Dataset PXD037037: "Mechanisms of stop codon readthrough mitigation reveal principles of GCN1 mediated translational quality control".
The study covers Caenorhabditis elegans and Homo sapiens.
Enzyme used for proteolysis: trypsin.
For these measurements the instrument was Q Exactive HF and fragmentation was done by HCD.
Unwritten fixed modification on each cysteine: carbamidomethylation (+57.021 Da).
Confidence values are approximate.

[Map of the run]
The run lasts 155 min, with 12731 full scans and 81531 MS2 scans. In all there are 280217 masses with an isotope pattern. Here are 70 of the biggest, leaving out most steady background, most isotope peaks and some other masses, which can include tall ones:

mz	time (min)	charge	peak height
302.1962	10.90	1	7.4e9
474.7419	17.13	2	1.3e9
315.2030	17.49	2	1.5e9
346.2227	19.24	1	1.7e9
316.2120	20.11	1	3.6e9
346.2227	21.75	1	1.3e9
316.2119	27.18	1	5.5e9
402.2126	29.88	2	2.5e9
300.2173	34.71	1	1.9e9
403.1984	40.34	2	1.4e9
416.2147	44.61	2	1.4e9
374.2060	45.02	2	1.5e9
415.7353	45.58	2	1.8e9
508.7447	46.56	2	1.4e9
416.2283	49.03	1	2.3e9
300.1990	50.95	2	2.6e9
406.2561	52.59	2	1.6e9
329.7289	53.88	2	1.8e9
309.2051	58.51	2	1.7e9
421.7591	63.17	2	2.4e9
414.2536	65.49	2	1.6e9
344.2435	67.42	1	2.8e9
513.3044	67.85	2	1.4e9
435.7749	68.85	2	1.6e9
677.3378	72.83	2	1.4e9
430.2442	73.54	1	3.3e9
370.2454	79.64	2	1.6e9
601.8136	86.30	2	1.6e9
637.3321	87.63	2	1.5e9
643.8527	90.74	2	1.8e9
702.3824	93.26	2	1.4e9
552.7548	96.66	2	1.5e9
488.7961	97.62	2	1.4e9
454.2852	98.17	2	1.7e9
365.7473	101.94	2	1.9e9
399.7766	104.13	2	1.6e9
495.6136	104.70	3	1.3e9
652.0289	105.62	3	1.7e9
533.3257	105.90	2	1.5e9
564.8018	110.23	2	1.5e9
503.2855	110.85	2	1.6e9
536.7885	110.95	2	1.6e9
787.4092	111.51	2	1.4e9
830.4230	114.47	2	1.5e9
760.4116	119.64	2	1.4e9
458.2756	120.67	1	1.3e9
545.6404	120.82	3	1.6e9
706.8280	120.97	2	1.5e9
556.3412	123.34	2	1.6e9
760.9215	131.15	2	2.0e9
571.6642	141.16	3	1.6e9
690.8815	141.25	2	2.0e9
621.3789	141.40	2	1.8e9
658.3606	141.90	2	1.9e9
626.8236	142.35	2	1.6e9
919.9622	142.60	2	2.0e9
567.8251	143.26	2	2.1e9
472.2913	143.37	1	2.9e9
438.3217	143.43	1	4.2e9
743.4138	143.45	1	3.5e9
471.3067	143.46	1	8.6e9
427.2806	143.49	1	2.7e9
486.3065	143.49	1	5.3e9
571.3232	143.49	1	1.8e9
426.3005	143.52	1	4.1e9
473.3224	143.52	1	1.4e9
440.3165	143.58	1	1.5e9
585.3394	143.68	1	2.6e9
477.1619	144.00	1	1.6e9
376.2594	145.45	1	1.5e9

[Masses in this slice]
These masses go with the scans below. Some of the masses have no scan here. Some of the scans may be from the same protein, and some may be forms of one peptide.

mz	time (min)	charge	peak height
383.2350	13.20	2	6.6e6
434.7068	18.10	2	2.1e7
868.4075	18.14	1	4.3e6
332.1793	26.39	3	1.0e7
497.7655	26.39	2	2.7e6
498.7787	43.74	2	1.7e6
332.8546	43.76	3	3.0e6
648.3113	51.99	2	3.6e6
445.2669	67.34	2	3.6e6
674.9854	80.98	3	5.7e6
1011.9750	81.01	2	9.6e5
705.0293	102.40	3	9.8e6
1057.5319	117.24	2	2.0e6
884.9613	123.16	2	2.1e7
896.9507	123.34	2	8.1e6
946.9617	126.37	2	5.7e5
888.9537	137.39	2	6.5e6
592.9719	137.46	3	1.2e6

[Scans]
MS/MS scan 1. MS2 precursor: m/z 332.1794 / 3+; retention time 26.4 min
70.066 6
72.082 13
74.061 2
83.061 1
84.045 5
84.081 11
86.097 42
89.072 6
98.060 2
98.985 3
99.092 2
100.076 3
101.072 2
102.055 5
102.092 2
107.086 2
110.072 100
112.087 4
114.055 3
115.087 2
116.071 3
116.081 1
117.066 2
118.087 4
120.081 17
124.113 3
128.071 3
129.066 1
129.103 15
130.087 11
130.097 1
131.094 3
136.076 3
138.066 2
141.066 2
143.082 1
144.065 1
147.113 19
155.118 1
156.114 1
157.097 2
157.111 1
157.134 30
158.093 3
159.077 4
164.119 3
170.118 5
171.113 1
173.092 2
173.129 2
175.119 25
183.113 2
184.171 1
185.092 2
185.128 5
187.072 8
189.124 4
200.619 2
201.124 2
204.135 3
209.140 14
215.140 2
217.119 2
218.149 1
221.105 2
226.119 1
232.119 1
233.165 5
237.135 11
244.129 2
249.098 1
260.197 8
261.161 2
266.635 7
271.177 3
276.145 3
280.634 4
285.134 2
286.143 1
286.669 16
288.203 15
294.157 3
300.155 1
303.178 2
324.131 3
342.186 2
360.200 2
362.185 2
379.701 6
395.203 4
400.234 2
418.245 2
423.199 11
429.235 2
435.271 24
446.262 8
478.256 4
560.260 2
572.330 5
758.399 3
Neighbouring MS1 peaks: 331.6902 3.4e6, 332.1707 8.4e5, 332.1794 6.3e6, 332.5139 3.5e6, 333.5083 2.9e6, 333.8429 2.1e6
Rank 1: HVGEHFIR, secure
Protein: Eukaryotic translation initiation factor 3 subunit L (eif-3.L, Q95QW0)
Annotation:
| m/z | ion |
|---|---|
| 110.072 | imm H |
| 86.097 | imm L/I |
| 175.119 | y1+ |
| 435.271 | y3+ |
| 120.081 | imm F |
| 286.669 | y4++ |
| 288.203 | y2+ |
| 129.103 | int. VG-CO |
| 209.140 | a2+ |
| 72.082 | imm V |
| 237.135 | b2+ |
| 423.199 | b4+ |
| 187.072 | int. GE |
| 379.701 | y6++ |
| 102.055 | imm E |
| 233.165 | int. FI-CO |
| 572.330 | y4+ |
| 84.045 | imm E-H2O |
| 159.077 | int. GE-CO |
| 280.634 | b5++ |
| 395.203 | a4+ |
| 112.087 | imm R-NH3 |
| 271.177 | y2-NH3+ |
| 158.093 | y1-NH3+ |
| 276.145 | b3-H2O+ |
| 324.131 | int. GEH |
| 758.399 | y6+ |
| 294.157 | b3+ |
| 157.097 | int. VG |
| 429.235 | y7++ |
| 342.186 | y5-H2O++ |
| 418.245 | y3-NH3+ |
| 560.260 | b5+ |
| 261.161 | int. FI |
| 285.134 | int. HF |

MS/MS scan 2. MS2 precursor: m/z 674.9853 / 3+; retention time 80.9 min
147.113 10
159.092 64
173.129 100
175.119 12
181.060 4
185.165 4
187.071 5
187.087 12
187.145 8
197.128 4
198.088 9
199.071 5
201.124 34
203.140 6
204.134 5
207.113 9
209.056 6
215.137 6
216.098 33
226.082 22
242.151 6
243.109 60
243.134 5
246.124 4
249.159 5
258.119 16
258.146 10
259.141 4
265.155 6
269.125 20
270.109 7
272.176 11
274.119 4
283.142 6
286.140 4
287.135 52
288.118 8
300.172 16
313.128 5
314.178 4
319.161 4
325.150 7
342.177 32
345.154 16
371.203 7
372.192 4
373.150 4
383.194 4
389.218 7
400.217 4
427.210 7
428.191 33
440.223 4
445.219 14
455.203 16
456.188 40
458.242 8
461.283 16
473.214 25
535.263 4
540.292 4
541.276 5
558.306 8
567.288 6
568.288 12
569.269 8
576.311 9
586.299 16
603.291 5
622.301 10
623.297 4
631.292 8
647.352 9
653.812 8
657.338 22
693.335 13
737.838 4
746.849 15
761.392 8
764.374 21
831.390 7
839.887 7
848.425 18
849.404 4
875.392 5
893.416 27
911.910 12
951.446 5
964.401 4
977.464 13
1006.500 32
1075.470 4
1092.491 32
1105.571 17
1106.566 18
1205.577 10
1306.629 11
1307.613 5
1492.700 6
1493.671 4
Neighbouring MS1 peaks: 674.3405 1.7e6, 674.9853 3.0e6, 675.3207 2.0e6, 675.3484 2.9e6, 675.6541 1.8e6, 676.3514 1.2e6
Rank 1: SLGSWGETIDESNADSARK, secure
Protein: 2-hydroxyacyl-CoA lyase 2 (T26C12.1, O61856)
Annotation:
| m/z | ion |
|---|---|
| 173.129 | a2+ |
| 159.092 | imm W |
| 201.124 | b2+ |
| 1092.491 | y10+ |
| 848.425 | y8+ |
| 461.283 | y4+ |
| 746.849 | y14++ |
| 977.464 | y9+ |
| 911.910 | y17++ |
| 1306.629 | y12+ |
| 258.146 | b3+ |
| 147.113 | y1+ |
| 1205.577 | y11+ |
| 576.311 | y5+ |
| 647.352 | y6+ |
| 558.306 | y5-H2O+ |
| 288.118 | int. GET |
| 761.392 | y7+ |
| 653.812 | y12++ |
| 270.109 | int. GET-H2O |
| 839.887 | y15++ |
| 831.390 | y8-NH3+ |
| 1492.700 | y14+ |
| 603.291 | y11++ |
| 373.150 | int. WGE |
| 1075.470 | y10-NH3+ |
| 737.838 | y14-H2O++ |
| 372.192 | y7-H2O++ |

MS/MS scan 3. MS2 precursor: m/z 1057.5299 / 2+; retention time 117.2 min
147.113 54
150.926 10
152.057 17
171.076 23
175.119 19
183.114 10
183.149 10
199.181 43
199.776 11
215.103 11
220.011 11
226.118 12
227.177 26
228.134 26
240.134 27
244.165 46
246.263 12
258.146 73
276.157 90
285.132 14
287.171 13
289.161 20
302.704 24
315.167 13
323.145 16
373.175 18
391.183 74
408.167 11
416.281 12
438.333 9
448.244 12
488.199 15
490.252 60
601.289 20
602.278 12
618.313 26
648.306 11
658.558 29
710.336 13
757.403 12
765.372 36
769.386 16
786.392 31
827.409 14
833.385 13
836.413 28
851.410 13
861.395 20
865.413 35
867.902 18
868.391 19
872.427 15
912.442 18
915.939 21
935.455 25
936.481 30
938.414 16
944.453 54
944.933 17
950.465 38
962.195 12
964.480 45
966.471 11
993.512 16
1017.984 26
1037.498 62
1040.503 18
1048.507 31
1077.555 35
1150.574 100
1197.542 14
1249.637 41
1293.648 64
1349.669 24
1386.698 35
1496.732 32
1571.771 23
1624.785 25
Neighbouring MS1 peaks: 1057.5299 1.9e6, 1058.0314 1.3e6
Rank 1: LLGSGN(+0.98)GQHVLSNAFQVDEK, secure
Protein: 2-hydroxyacyl-CoA lyase 2 (T26C12.1, O61856)
Annotation:
| m/z | ion |
|---|---|
| 1150.574 | y10+ |
| 276.157 | y2+ |
| 391.183 | y3+ |
| 258.146 | y2-H2O+ |
| 1037.498 | y9+ |
| 490.252 | y4+ |
| 147.113 | y1+ |
| 944.453 | y18++ |
| 964.480 | b10+ |
| 199.181 | a2+ |
| 1249.637 | y11+ |
| 950.465 | y8+ |
| 765.372 | y6+ |
| 1386.698 | y12+ |
| 865.413 | b9+ |
| 1077.555 | b11+ |
| 1496.732 | b15+ |
| 786.392 | y14++ |
| 1048.507 | precursor-H2O++ |
| 836.413 | y7+ |
| 618.313 | y5+ |
| 228.134 | int. QV |
| 227.177 | b2+ |
| 935.455 | y18-H2O++ |
| 1624.785 | b16+ |
| 1349.669 | b14+ |
| 1571.771 | y14+ |
| 915.939 | y17++ |
| 601.289 | y5-NH3+ |
| 373.175 | y3-H2O+ |
| 323.145 | int. GQH |
| 872.427 | y16++ |
| 315.167 | int. LSN |
| 710.336 | b8-H2O+ |
| 215.103 | int. VD |

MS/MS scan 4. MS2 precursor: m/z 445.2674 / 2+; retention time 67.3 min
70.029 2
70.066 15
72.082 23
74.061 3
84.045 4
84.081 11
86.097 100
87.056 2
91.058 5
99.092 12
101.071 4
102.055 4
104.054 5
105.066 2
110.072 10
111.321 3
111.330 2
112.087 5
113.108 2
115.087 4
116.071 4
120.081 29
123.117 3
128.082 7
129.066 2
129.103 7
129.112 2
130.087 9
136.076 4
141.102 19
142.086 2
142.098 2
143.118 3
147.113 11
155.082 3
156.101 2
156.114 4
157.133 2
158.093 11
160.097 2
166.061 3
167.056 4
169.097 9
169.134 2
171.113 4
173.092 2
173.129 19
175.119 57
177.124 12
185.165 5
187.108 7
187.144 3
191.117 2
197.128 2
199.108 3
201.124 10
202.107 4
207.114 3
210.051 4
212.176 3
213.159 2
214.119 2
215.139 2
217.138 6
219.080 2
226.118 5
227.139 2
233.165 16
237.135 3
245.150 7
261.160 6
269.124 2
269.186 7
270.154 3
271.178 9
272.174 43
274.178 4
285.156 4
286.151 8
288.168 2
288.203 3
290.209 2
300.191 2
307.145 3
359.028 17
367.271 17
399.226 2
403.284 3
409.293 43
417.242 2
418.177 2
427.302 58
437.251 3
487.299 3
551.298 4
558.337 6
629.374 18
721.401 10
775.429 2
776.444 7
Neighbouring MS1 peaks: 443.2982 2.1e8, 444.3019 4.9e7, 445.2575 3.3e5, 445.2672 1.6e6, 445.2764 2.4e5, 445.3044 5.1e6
Rank 1: IFAAAIQR, secure
Protein: Probable phosphoglycerate kinase (pgk-1, P91427)
Annotation:
| m/z | ion |
|---|---|
| 86.097 | imm L/I |
| 175.119 | y1+ |
| 120.081 | imm F |
| 629.374 | y6+ |
| 233.165 | a2+ |
| 158.093 | y1-NH3+ |
| 286.151 | y2-NH3+ |
| 776.444 | y7+ |
| 558.337 | y5+ |
| 261.160 | b2+ |
| 112.087 | imm R-NH3 |
| 84.045 | imm Q-NH3 |
| 101.071 | imm Q |
| 487.299 | y4+ |
| 214.119 | int. AAA |
| 129.112 | imm R |

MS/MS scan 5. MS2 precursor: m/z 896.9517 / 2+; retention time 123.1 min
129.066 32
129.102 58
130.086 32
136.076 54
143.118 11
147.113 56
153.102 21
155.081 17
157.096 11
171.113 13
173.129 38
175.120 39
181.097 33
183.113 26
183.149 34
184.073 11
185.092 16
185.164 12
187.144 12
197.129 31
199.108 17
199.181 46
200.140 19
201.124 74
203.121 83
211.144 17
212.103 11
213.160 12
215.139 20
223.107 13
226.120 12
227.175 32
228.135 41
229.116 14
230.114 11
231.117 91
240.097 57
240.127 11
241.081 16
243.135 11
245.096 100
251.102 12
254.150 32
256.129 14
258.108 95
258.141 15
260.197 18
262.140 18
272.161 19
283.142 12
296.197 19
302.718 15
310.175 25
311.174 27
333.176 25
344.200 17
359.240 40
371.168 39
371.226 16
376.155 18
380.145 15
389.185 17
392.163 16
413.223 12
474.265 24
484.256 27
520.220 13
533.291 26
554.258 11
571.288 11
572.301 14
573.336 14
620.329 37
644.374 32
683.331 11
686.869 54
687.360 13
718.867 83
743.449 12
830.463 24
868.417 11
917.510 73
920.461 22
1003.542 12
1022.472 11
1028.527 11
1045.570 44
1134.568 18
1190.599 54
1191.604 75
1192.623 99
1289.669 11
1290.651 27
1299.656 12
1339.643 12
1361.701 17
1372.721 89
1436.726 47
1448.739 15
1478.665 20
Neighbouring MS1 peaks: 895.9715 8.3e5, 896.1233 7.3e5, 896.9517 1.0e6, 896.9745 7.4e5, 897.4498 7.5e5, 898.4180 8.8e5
Rank 1: EQVPM(+15.99)FQSSVAVDLAR, secure
Protein: 2-hydroxyacyl-CoA lyase 2 (T26C12.1, O61856)
Annotation:
| m/z | ion |
|---|---|
| 1192.623 | y11+ |
| 258.108 | b2+ |
| 1372.721 | y13-CH4SO+ |
| 718.867 | y13++ |
| 917.510 | y9+ |
| 240.097 | b2-H2O+ |
| 686.869 | y13-CH4SO++ |
| 1436.726 | y13+ |
| 1045.570 | y10+ |
| 359.240 | y3+ |
| 175.120 | y1+ |
| 644.374 | y6+ |
| 830.463 | y8+ |
| 474.265 | y4+ |
| 392.163 | int. PM(+15.99)F |
| 241.081 | b2-NH3+ |
| 573.336 | y5+ |
| 520.220 | int. PM(+15.99)FQ |
| 1339.643 | y12+ |
| 743.449 | y7+ |
| 230.114 | a2+ |
| 1028.527 | y10-NH3+ |
Probably co-isolated: MVLSAVGGGVSNVSSLADK (2+, m/z 895.97): y1+ 147.113, b2+ 231.117, y2+ 262.140, y3+ 333.176, b3+ 344.200, y5+ 533.291, y6+ 620.329, y13+ 1190.599, y14+ 1289.669

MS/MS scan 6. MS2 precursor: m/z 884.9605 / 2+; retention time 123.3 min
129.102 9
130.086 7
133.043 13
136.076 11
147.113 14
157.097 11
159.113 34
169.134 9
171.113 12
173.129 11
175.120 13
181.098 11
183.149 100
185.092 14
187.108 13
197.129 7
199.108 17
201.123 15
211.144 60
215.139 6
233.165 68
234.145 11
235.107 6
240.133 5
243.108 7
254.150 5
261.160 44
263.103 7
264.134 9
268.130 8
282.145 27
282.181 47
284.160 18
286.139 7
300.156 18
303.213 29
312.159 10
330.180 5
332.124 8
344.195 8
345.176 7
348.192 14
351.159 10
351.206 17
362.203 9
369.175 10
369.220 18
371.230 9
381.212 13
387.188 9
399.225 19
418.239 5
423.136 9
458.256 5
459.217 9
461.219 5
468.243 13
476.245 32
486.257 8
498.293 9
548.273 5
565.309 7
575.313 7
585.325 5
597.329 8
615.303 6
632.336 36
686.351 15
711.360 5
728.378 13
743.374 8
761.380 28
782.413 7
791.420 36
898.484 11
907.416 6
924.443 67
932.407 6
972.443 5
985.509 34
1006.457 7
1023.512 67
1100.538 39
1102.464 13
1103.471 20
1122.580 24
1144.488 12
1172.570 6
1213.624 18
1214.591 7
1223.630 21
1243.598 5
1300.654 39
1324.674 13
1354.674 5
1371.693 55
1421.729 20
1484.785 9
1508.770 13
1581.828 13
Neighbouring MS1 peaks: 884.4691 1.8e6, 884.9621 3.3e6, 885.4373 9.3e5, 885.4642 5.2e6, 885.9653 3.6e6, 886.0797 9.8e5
Rank 1: FLSPTTVVYEGVNQSK, secure
Protein: Eukaryotic translation initiation factor 3 subunit L (eif-3.L, Q95QW0)
Annotation:
| m/z | ion |
|---|---|
| 233.165 | a2+ |
| 1023.512 | y9+ |
| 924.443 | y8+ |
| 261.160 | b2+ |
| 632.336 | y6+ |
| 476.245 | y4+ |
| 761.380 | y7+ |
| 282.145 | int. PTT-H2O |
| 1122.580 | y10+ |
| 1223.630 | y11+ |
| 1421.729 | y13+ |
| 399.225 | int. LSPT |
| 300.156 | int. PTT |
| 147.113 | y1+ |
| 348.192 | b3+ |
| 1324.674 | y12+ |
| 1508.770 | y14+ |
| 136.076 | imm Y |
| 234.145 | y2+ |
| 459.217 | y4-NH3+ |
| 129.102 | y1-H2O+ |
| 362.203 | y3+ |
| 498.293 | int. PTTVV |
| 387.188 | int. SPTT |
| 344.195 | y3-H2O+ |
| 743.374 | y7-H2O+ |
| 268.130 | int. SPT-H2O |
| 575.313 | y5+ |
| 130.086 | y1-NH3+ |
| 345.176 | y3-NH3+ |
| 286.139 | int. SPT |
| 907.416 | y8-NH3+ |
| 330.180 | b3-H2O+ |

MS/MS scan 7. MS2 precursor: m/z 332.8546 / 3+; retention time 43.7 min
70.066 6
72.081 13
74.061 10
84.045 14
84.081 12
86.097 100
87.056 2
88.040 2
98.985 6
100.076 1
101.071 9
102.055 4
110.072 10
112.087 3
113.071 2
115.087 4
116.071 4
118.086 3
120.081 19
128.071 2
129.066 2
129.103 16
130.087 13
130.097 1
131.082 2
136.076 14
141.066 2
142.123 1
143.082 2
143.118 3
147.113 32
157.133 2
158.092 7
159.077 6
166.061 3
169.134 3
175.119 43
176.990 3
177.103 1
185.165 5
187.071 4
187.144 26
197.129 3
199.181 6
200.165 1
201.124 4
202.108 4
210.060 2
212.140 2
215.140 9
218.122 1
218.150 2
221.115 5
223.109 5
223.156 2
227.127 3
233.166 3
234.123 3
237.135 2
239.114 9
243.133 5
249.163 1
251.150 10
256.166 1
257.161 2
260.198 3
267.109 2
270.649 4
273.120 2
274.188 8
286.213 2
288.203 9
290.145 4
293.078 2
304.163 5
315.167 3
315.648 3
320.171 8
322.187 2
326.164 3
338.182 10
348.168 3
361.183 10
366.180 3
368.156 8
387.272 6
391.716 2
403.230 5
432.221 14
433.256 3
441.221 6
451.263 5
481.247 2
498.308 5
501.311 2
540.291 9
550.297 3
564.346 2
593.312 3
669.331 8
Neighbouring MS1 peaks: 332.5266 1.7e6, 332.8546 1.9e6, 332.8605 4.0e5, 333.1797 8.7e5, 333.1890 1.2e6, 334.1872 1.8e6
Rank 1: TLLEVHER, secure
Protein: Cullin-1 (cul-1, Q17389)
Annotation:
| m/z | ion |
|---|---|
| 86.097 | imm L/I |
| 175.119 | y1+ |
| 187.144 | a2+ |
| 84.045 | imm E-H2O |
| 72.081 | imm V |
| 74.061 | a1+ |
| 110.072 | imm H |
| 540.291 | y4+ |
| 215.140 | b2+ |
| 669.331 | y5+ |
| 158.092 | y1-NH3+ |
| 441.221 | y3+ |
| 221.115 | y3++ |
| 304.163 | y2+ |
| 270.649 | y4++ |
| 102.055 | imm E |
| 326.164 | y5-H2O++ |
| 197.129 | b2-H2O+ |
| 112.087 | imm R-NH3 |
| 348.168 | int. EVH-H2O |
| 366.180 | int. EVH |
| 391.716 | y6++ |

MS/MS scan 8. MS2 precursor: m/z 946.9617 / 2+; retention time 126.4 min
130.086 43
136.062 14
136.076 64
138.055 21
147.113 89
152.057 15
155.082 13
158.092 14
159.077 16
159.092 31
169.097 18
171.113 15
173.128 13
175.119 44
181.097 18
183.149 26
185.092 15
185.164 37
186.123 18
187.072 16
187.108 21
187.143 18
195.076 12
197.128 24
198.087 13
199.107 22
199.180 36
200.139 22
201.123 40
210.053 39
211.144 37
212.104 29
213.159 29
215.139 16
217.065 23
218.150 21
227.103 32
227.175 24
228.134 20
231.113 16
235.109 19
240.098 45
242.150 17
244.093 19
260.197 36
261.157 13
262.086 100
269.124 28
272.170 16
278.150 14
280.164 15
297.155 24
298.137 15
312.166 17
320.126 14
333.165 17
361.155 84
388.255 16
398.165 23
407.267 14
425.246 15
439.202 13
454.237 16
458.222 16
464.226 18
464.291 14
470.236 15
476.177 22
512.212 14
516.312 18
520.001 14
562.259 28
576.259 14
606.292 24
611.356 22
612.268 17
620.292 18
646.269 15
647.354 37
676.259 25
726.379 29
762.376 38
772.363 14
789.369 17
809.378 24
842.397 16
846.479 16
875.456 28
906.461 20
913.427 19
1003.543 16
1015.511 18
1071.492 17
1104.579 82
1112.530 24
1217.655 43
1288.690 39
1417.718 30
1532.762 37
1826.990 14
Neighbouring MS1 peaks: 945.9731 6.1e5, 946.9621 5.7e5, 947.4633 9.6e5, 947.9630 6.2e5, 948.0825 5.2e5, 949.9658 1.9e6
Rank 1: M(+15.99)NVDEAITQLDMQQLK, secure
Protein: Large ribosomal subunit protein uL22m (mrpl-22, Q9XX18)
Annotation:
| m/z | ion |
|---|---|
| 262.086 | b2+ |
| 147.113 | y1+ |
| 361.155 | b3+ |
| 1104.579 | y9+ |
| 1217.655 | y10+ |
| 130.086 | y1-NH3+ |
| 1288.690 | y11+ |
| 762.376 | y6+ |
| 647.354 | y5+ |
| 1532.762 | y13+ |
| 260.197 | y2+ |
| 1417.718 | y12+ |
| 875.456 | y7+ |
| 676.259 | b6+ |
| 297.155 | b3-CH4SO+ |
| 476.177 | b4+ |
| 516.312 | y4+ |
| 333.165 | a3+ |
| 458.222 | int. TQLD |
| 388.255 | y3+ |
| 198.087 | b2-CH4SO+ |

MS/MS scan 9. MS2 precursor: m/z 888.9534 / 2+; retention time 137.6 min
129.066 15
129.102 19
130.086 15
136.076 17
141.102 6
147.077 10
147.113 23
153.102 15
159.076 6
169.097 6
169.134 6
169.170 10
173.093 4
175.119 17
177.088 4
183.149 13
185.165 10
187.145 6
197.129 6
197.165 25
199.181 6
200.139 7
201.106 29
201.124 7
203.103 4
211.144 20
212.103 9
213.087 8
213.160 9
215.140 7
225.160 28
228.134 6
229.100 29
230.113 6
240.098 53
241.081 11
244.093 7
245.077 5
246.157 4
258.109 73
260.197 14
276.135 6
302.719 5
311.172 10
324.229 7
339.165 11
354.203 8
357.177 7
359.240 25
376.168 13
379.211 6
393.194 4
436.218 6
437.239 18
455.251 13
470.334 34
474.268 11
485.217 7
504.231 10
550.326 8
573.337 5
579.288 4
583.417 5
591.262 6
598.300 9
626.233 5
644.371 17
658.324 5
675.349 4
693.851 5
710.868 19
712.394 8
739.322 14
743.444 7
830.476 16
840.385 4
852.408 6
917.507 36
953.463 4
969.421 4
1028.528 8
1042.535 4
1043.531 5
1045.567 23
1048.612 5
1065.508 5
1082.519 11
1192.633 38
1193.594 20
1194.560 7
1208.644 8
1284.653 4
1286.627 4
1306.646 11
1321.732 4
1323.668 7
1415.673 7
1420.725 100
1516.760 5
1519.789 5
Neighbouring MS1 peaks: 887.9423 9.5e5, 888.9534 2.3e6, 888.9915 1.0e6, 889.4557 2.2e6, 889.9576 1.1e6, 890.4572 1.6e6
Against scan 5, this peptide measures about 16.00 Da lighter. Recurring here: scan 5's y4+, y5+, y6+, y7+, y8+, y9+, y10+ and y11+. Shifted by that mass, divided by the ion's charge: scan 5's y12+ to 1323.668, y13+ to 1420.725, y13++ to 710.868.
Rank 1: EQVPMFQSSVAVDLAR, secure
Protein: 2-hydroxyacyl-CoA lyase 2 (T26C12.1, O61856)
Annotation:
| m/z | ion |
|---|---|
| 1420.725 | y13+ |
| 258.109 | b2+ |
| 240.098 | b2-H2O+ |
| 1192.633 | y11+ |
| 917.507 | y9+ |
| 229.100 | int. PM |
| 201.106 | int. PM-CO |
| 359.240 | y3+ |
| 1045.567 | y10+ |
| 710.868 | y13++ |
| 175.119 | y1+ |
| 644.371 | y6+ |
| 830.476 | y8+ |
| 376.168 | int. PMF |
| 1306.646 | y12-NH3+ |
| 339.165 | b3-H2O+ |
| 474.268 | y4+ |
| 241.081 | b2-NH3+ |
| 504.231 | int. PMFQ |
| 1028.528 | y10-NH3+ |
| 1323.668 | y12+ |
| 357.177 | b3+ |
| 200.139 | int. QV-CO |
| 743.444 | y7+ |
| 228.134 | int. QV |
| 197.129 | int. VP |
| 169.134 | int. VP-CO |
| 230.113 | a2+ |
| 436.218 | b4-H2O+ |
| 276.135 | int. FQ |
| 591.262 | int. PMFQS |
| 573.337 | y5+ |
| 1519.789 | y14+ |
| 246.157 | y2+ |

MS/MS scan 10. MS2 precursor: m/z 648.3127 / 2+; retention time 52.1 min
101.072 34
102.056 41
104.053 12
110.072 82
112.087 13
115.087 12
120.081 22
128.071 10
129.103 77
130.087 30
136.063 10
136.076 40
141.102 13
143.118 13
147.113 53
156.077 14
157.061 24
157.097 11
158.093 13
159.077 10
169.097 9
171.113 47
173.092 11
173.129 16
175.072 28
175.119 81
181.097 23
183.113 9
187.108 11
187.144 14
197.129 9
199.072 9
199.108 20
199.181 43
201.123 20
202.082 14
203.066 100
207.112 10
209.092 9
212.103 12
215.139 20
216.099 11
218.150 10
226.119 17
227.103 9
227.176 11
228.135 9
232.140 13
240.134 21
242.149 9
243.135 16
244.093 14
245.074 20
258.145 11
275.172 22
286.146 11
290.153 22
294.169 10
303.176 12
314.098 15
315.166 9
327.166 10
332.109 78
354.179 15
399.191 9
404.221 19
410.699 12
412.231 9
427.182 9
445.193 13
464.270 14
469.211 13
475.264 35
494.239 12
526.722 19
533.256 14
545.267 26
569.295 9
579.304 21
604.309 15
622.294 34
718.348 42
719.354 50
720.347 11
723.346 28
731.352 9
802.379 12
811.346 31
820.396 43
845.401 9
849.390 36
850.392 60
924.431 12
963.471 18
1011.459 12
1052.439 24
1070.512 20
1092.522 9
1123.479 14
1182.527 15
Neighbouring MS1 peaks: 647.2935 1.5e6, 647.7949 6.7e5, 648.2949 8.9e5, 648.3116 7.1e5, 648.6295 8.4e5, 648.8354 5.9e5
Rank 1: IGNSLYDEEGAK, secure
Protein: Probable phosphoglycerate kinase (pgk-1, P91427)
Annotation:
| m/z | ion |
|---|---|
| 129.103 | y1-H2O+ |
| 147.113 | y1+ |
| 171.113 | b2+ |
| 102.056 | imm E |
| 136.076 | imm Y |
| 811.346 | y7+ |
| 130.087 | y1-NH3+ |
| 275.172 | y3+ |
| 201.123 | y2-NH3+ |
| 354.179 | b4-H2O+ |
| 1182.527 | y11+ |
| 533.256 | y5+ |
| 143.118 | a2+ |
| 924.431 | y8+ |
| 1011.459 | y9+ |
| 258.145 | y3-NH3+ |
| 218.150 | y2+ |
Probably co-isolated: SDELMNEATQR (2+, m/z 647.29): y1+ 175.119, b2+ 203.066, y2+ 303.176, b3+ 332.109, b4+ 445.193, y4+ 475.264, y5+ 604.309, y6+ 718.348, y7+ 849.390

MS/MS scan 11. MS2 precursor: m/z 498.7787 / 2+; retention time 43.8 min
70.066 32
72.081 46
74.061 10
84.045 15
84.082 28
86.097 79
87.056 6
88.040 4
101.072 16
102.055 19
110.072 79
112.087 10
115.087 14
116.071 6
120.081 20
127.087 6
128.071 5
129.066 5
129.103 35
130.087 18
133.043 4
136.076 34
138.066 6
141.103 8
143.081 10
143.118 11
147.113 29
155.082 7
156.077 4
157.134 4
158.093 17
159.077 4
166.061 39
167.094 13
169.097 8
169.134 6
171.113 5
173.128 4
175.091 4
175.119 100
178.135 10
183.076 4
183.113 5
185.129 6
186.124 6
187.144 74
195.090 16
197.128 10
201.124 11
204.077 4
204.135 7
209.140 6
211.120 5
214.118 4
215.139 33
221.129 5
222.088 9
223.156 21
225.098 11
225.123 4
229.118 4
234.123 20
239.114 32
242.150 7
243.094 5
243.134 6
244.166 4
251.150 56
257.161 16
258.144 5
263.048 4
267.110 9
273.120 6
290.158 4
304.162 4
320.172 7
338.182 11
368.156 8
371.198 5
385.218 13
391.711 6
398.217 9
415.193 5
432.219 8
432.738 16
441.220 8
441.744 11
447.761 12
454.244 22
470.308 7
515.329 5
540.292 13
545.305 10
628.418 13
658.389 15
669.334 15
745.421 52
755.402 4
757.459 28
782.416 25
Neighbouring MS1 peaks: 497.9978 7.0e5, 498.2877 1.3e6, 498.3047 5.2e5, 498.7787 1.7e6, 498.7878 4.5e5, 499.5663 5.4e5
The same neutral mass as scan 7, at another charge and at about the same time. Recurring here: that scan's b2+, y1+, y2+, y3+, y4+, y5+ and y6++.
Rank 1: TLLEVHER, secure
Protein: Cullin-1 (cul-1, Q17389)
Annotation:
| m/z | ion |
|---|---|
| 175.119 | y1+ |
| 110.072 | imm H |
| 86.097 | imm L/I |
| 187.144 | a2+ |
| 72.081 | imm V |
| 215.139 | b2+ |
| 782.416 | y6+ |
| 102.055 | imm E |
| 158.093 | y1-NH3+ |
| 84.045 | imm E-H2O |
| 669.334 | y5+ |
| 540.292 | y4+ |
| 112.087 | imm R-NH3 |
| 74.061 | a1+ |
| 197.128 | b2-H2O+ |
| 441.220 | y3+ |
| 391.711 | y6++ |
| 304.162 | y2+ |

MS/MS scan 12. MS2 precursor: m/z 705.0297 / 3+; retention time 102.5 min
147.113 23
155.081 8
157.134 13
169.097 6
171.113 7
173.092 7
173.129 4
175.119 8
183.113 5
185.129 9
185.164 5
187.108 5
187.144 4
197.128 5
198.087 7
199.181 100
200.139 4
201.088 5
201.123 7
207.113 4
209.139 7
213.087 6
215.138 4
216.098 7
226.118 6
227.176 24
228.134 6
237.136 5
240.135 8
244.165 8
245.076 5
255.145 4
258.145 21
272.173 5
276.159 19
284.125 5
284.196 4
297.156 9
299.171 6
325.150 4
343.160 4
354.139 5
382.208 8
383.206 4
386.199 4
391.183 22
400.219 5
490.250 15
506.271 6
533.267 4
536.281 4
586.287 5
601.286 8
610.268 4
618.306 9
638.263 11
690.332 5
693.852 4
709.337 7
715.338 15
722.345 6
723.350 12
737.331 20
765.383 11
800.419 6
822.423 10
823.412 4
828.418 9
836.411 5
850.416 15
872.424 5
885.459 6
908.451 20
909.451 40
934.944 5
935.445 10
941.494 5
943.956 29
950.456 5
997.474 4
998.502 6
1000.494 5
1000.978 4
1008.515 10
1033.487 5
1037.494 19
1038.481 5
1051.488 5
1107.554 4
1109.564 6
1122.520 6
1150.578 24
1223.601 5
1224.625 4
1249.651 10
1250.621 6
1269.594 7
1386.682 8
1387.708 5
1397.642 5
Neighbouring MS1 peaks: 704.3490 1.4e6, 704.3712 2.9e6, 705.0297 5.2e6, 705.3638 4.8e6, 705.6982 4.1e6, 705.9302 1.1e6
Relative to scan 3, the neutral mass is about 0.98 Da lighter. Shared peaks include scan 3's y5+, y6+, y7+, y8+, y9+, y10+, y11+ and y12+. Moved by the same mass, divided by the ion's charge: that scan's y18++ to 943.956.
Rank 1: LLGSGNGQHVLSNAFQVDEK, secure
Protein: 2-hydroxyacyl-CoA lyase 2 (T26C12.1, O61856)
Annotation:
| m/z | ion |
|---|---|
| 199.181 | a2+ |
| 943.956 | y18++ |
| 227.176 | b2+ |
| 1150.578 | y10+ |
| 147.113 | y1+ |
| 391.183 | y3+ |
| 258.145 | y2-H2O+ |
| 276.159 | y2+ |
| 1037.494 | y9+ |
| 490.250 | y4+ |
| 765.383 | y6+ |
| 935.445 | y18-NH3++ |
| 1249.651 | y11+ |
| 618.306 | y5+ |
| 1386.682 | y12+ |
| 601.286 | y5-NH3+ |
| 209.139 | int. HV-CO |
| 201.123 | int. LS |
| 171.113 | int. LG |
| 228.134 | int. QV |
| 183.113 | int. LS-H2O |
| 237.136 | int. HV |
| 1000.494 | y19++ |
| 836.411 | y7+ |
| 950.456 | y8+ |
| 934.944 | y18-H2O++ |
| 245.076 | int. DE |
| 284.196 | b3+ |
| 693.852 | y12++ |
| 200.139 | int. QV-CO |
| 343.160 | int. QVD |
| 173.129 | int. LS-CO |
Probably co-isolated: ALNTVSVSEFSPR (2+, m/z 703.87): y1+ 175.119, b2+ 185.129, y2+ 272.173, b3+ 299.171, b4+ 400.219, y4+ 506.271, y6+ 722.345, y8+ 908.451

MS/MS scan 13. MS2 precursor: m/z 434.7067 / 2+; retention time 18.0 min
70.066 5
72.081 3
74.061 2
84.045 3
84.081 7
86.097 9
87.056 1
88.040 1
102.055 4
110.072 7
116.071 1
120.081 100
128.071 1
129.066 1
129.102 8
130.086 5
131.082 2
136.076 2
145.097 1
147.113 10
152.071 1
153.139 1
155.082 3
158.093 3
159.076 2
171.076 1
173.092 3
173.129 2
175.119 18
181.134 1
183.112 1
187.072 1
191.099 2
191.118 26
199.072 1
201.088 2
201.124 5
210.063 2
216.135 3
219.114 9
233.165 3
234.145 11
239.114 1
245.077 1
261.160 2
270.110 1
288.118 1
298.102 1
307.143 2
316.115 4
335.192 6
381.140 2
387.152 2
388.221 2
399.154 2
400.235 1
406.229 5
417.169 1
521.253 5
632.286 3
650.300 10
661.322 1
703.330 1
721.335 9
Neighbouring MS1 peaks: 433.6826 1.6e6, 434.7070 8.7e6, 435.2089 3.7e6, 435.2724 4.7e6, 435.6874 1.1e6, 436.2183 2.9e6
Rank 1: FAEDATSK, secure
Protein: Probable phosphoglycerate kinase (pgk-1, P91427)
Annotation:
| m/z | ion |
|---|---|
| 120.081 | imm F |
| 191.118 | a2+ |
| 234.145 | y2+ |
| 650.300 | y6+ |
| 147.113 | y1+ |
| 721.335 | y7+ |
| 219.114 | b2+ |
| 129.102 | y1-H2O+ |
| 84.081 | imm K-NH3 |
| 335.192 | y3+ |
| 406.229 | y4+ |
| 130.086 | y1-NH3+ |
| 521.253 | y5+ |
| 316.115 | int. AED |
| 102.055 | imm E |
| 216.135 | y2-H2O+ |
| 632.286 | y6-H2O+ |
| 173.092 | int. AT |
| 155.082 | int. AT-H2O |
| 84.045 | imm E-H2O |
| 201.088 | int. AE |
| 159.076 | int. DA-CO |
| 74.061 | imm T |
| 388.221 | y4-H2O+ |
| 387.152 | int. AEDA |
| 703.330 | y7-H2O+ |
| 145.097 | int. AT-CO |
| 88.040 | imm D |
| 288.118 | int. DAT |
| 245.077 | int. ED |
| 270.110 | int. DAT-H2O |
| 187.072 | int. DA |
| 298.102 | int. AED-H2O |

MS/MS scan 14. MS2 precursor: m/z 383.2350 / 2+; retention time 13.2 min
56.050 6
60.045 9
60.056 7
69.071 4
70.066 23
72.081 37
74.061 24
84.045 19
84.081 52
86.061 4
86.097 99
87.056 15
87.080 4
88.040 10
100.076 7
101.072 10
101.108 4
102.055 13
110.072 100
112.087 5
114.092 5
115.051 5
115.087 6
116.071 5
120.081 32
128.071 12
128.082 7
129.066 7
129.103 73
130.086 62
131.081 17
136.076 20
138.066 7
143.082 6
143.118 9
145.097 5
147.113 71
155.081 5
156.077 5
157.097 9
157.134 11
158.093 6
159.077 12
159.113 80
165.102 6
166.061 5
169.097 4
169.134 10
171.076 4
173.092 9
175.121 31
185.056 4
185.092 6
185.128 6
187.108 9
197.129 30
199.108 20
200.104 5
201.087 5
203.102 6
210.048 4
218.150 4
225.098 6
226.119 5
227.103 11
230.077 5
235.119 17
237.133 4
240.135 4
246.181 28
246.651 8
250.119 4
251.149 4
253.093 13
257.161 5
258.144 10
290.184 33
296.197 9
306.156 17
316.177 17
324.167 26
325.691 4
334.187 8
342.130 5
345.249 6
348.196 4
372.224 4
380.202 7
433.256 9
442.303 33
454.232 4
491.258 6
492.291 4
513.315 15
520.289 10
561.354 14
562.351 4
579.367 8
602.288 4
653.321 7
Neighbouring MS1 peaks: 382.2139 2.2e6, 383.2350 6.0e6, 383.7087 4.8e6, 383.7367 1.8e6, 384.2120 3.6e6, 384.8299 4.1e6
Rank 1: SVHPVVK, probable
Protein: Large ribosomal subunit protein uL22m (mrpl-22, Q9XX18)
Annotation:
| m/z | ion |
|---|---|
| 110.072 | imm H |
| 159.113 | a2+ |
| 129.103 | y1-H2O+ |
| 147.113 | y1+ |
| 130.086 | y1-NH3+ |
| 84.081 | imm K-NH3 |
| 72.081 | imm V |
| 442.303 | y4+ |
| 290.184 | y5++ |
| 246.181 | y2+ |
| 324.167 | b3+ |
| 70.066 | imm P |
| 306.156 | b3-H2O+ |
| 520.289 | b5+ |
| 296.197 | int. PVV |
| 60.045 | a1+ |
| 433.256 | int. VHPV |
| 187.108 | b2+ |
| 579.367 | y5+ |
| 334.187 | int. VHP |
| 345.249 | y3+ |
| 492.291 | a5+ |
| 169.097 | b2-H2O+ |
| 101.108 | imm K |

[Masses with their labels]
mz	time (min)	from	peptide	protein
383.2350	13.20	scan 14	SVHPVVK	mrpl-22
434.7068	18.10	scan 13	FAEDATSK	pgk-1
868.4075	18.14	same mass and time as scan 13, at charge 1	FAEDATSK	pgk-1
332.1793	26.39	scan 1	HVGEHFIR	eif-3.L
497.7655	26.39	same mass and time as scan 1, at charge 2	HVGEHFIR	eif-3.L
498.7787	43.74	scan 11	TLLEVHER	cul-1
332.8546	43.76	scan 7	TLLEVHER	cul-1
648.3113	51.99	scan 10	IGNSLYDEEGAK	pgk-1
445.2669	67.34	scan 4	IFAAAIQR	pgk-1
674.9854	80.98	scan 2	SLGSWGETIDESNADSARK	T26C12.1
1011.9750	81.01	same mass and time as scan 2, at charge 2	SLGSWGETIDESNADSARK	T26C12.1
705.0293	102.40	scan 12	LLGSGNGQHVLSNAFQVDEK	T26C12.1
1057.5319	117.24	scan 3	LLGSGN(+0.98)GQHVLSNAFQVDEK	T26C12.1
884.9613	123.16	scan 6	FLSPTTVVYEGVNQSK	eif-3.L
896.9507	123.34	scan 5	EQVPM(+15.99)FQSSVAVDLAR	T26C12.1
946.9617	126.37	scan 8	M(+15.99)NVDEAITQLDMQQLK	mrpl-22
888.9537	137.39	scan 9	EQVPMFQSSVAVDLAR	T26C12.1
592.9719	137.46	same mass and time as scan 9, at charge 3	EQVPMFQSSVAVDLAR	T26C12.1

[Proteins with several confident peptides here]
- Scans 1 and 6: 2 peptides of Eukaryotic translation initiation factor 3 subunit L (eif-3.L, Q95QW0). These scans cover residues 392-407 and 510-517 of its 537 residues.
- Scans 2, 3, 5, 9 and 12: 3 peptides of 2-hydroxyacyl-CoA lyase 2 (T26C12.1, O61856). These scans cover residues 34-53, 564-579 and 588-606 of its 640 residues.
- Scans 4, 10 and 13: 3 peptides of Probable phosphoglycerate kinase (pgk-1, P91427). These scans cover residues 252-263, 291-298 and 322-329 of its 417 residues.
- Scans 8 and 14: 2 peptides of Large ribosomal subunit protein uL22m (mrpl-22, Q9XX18). These scans cover residues 24-30 and 142-157 of its 260 residues.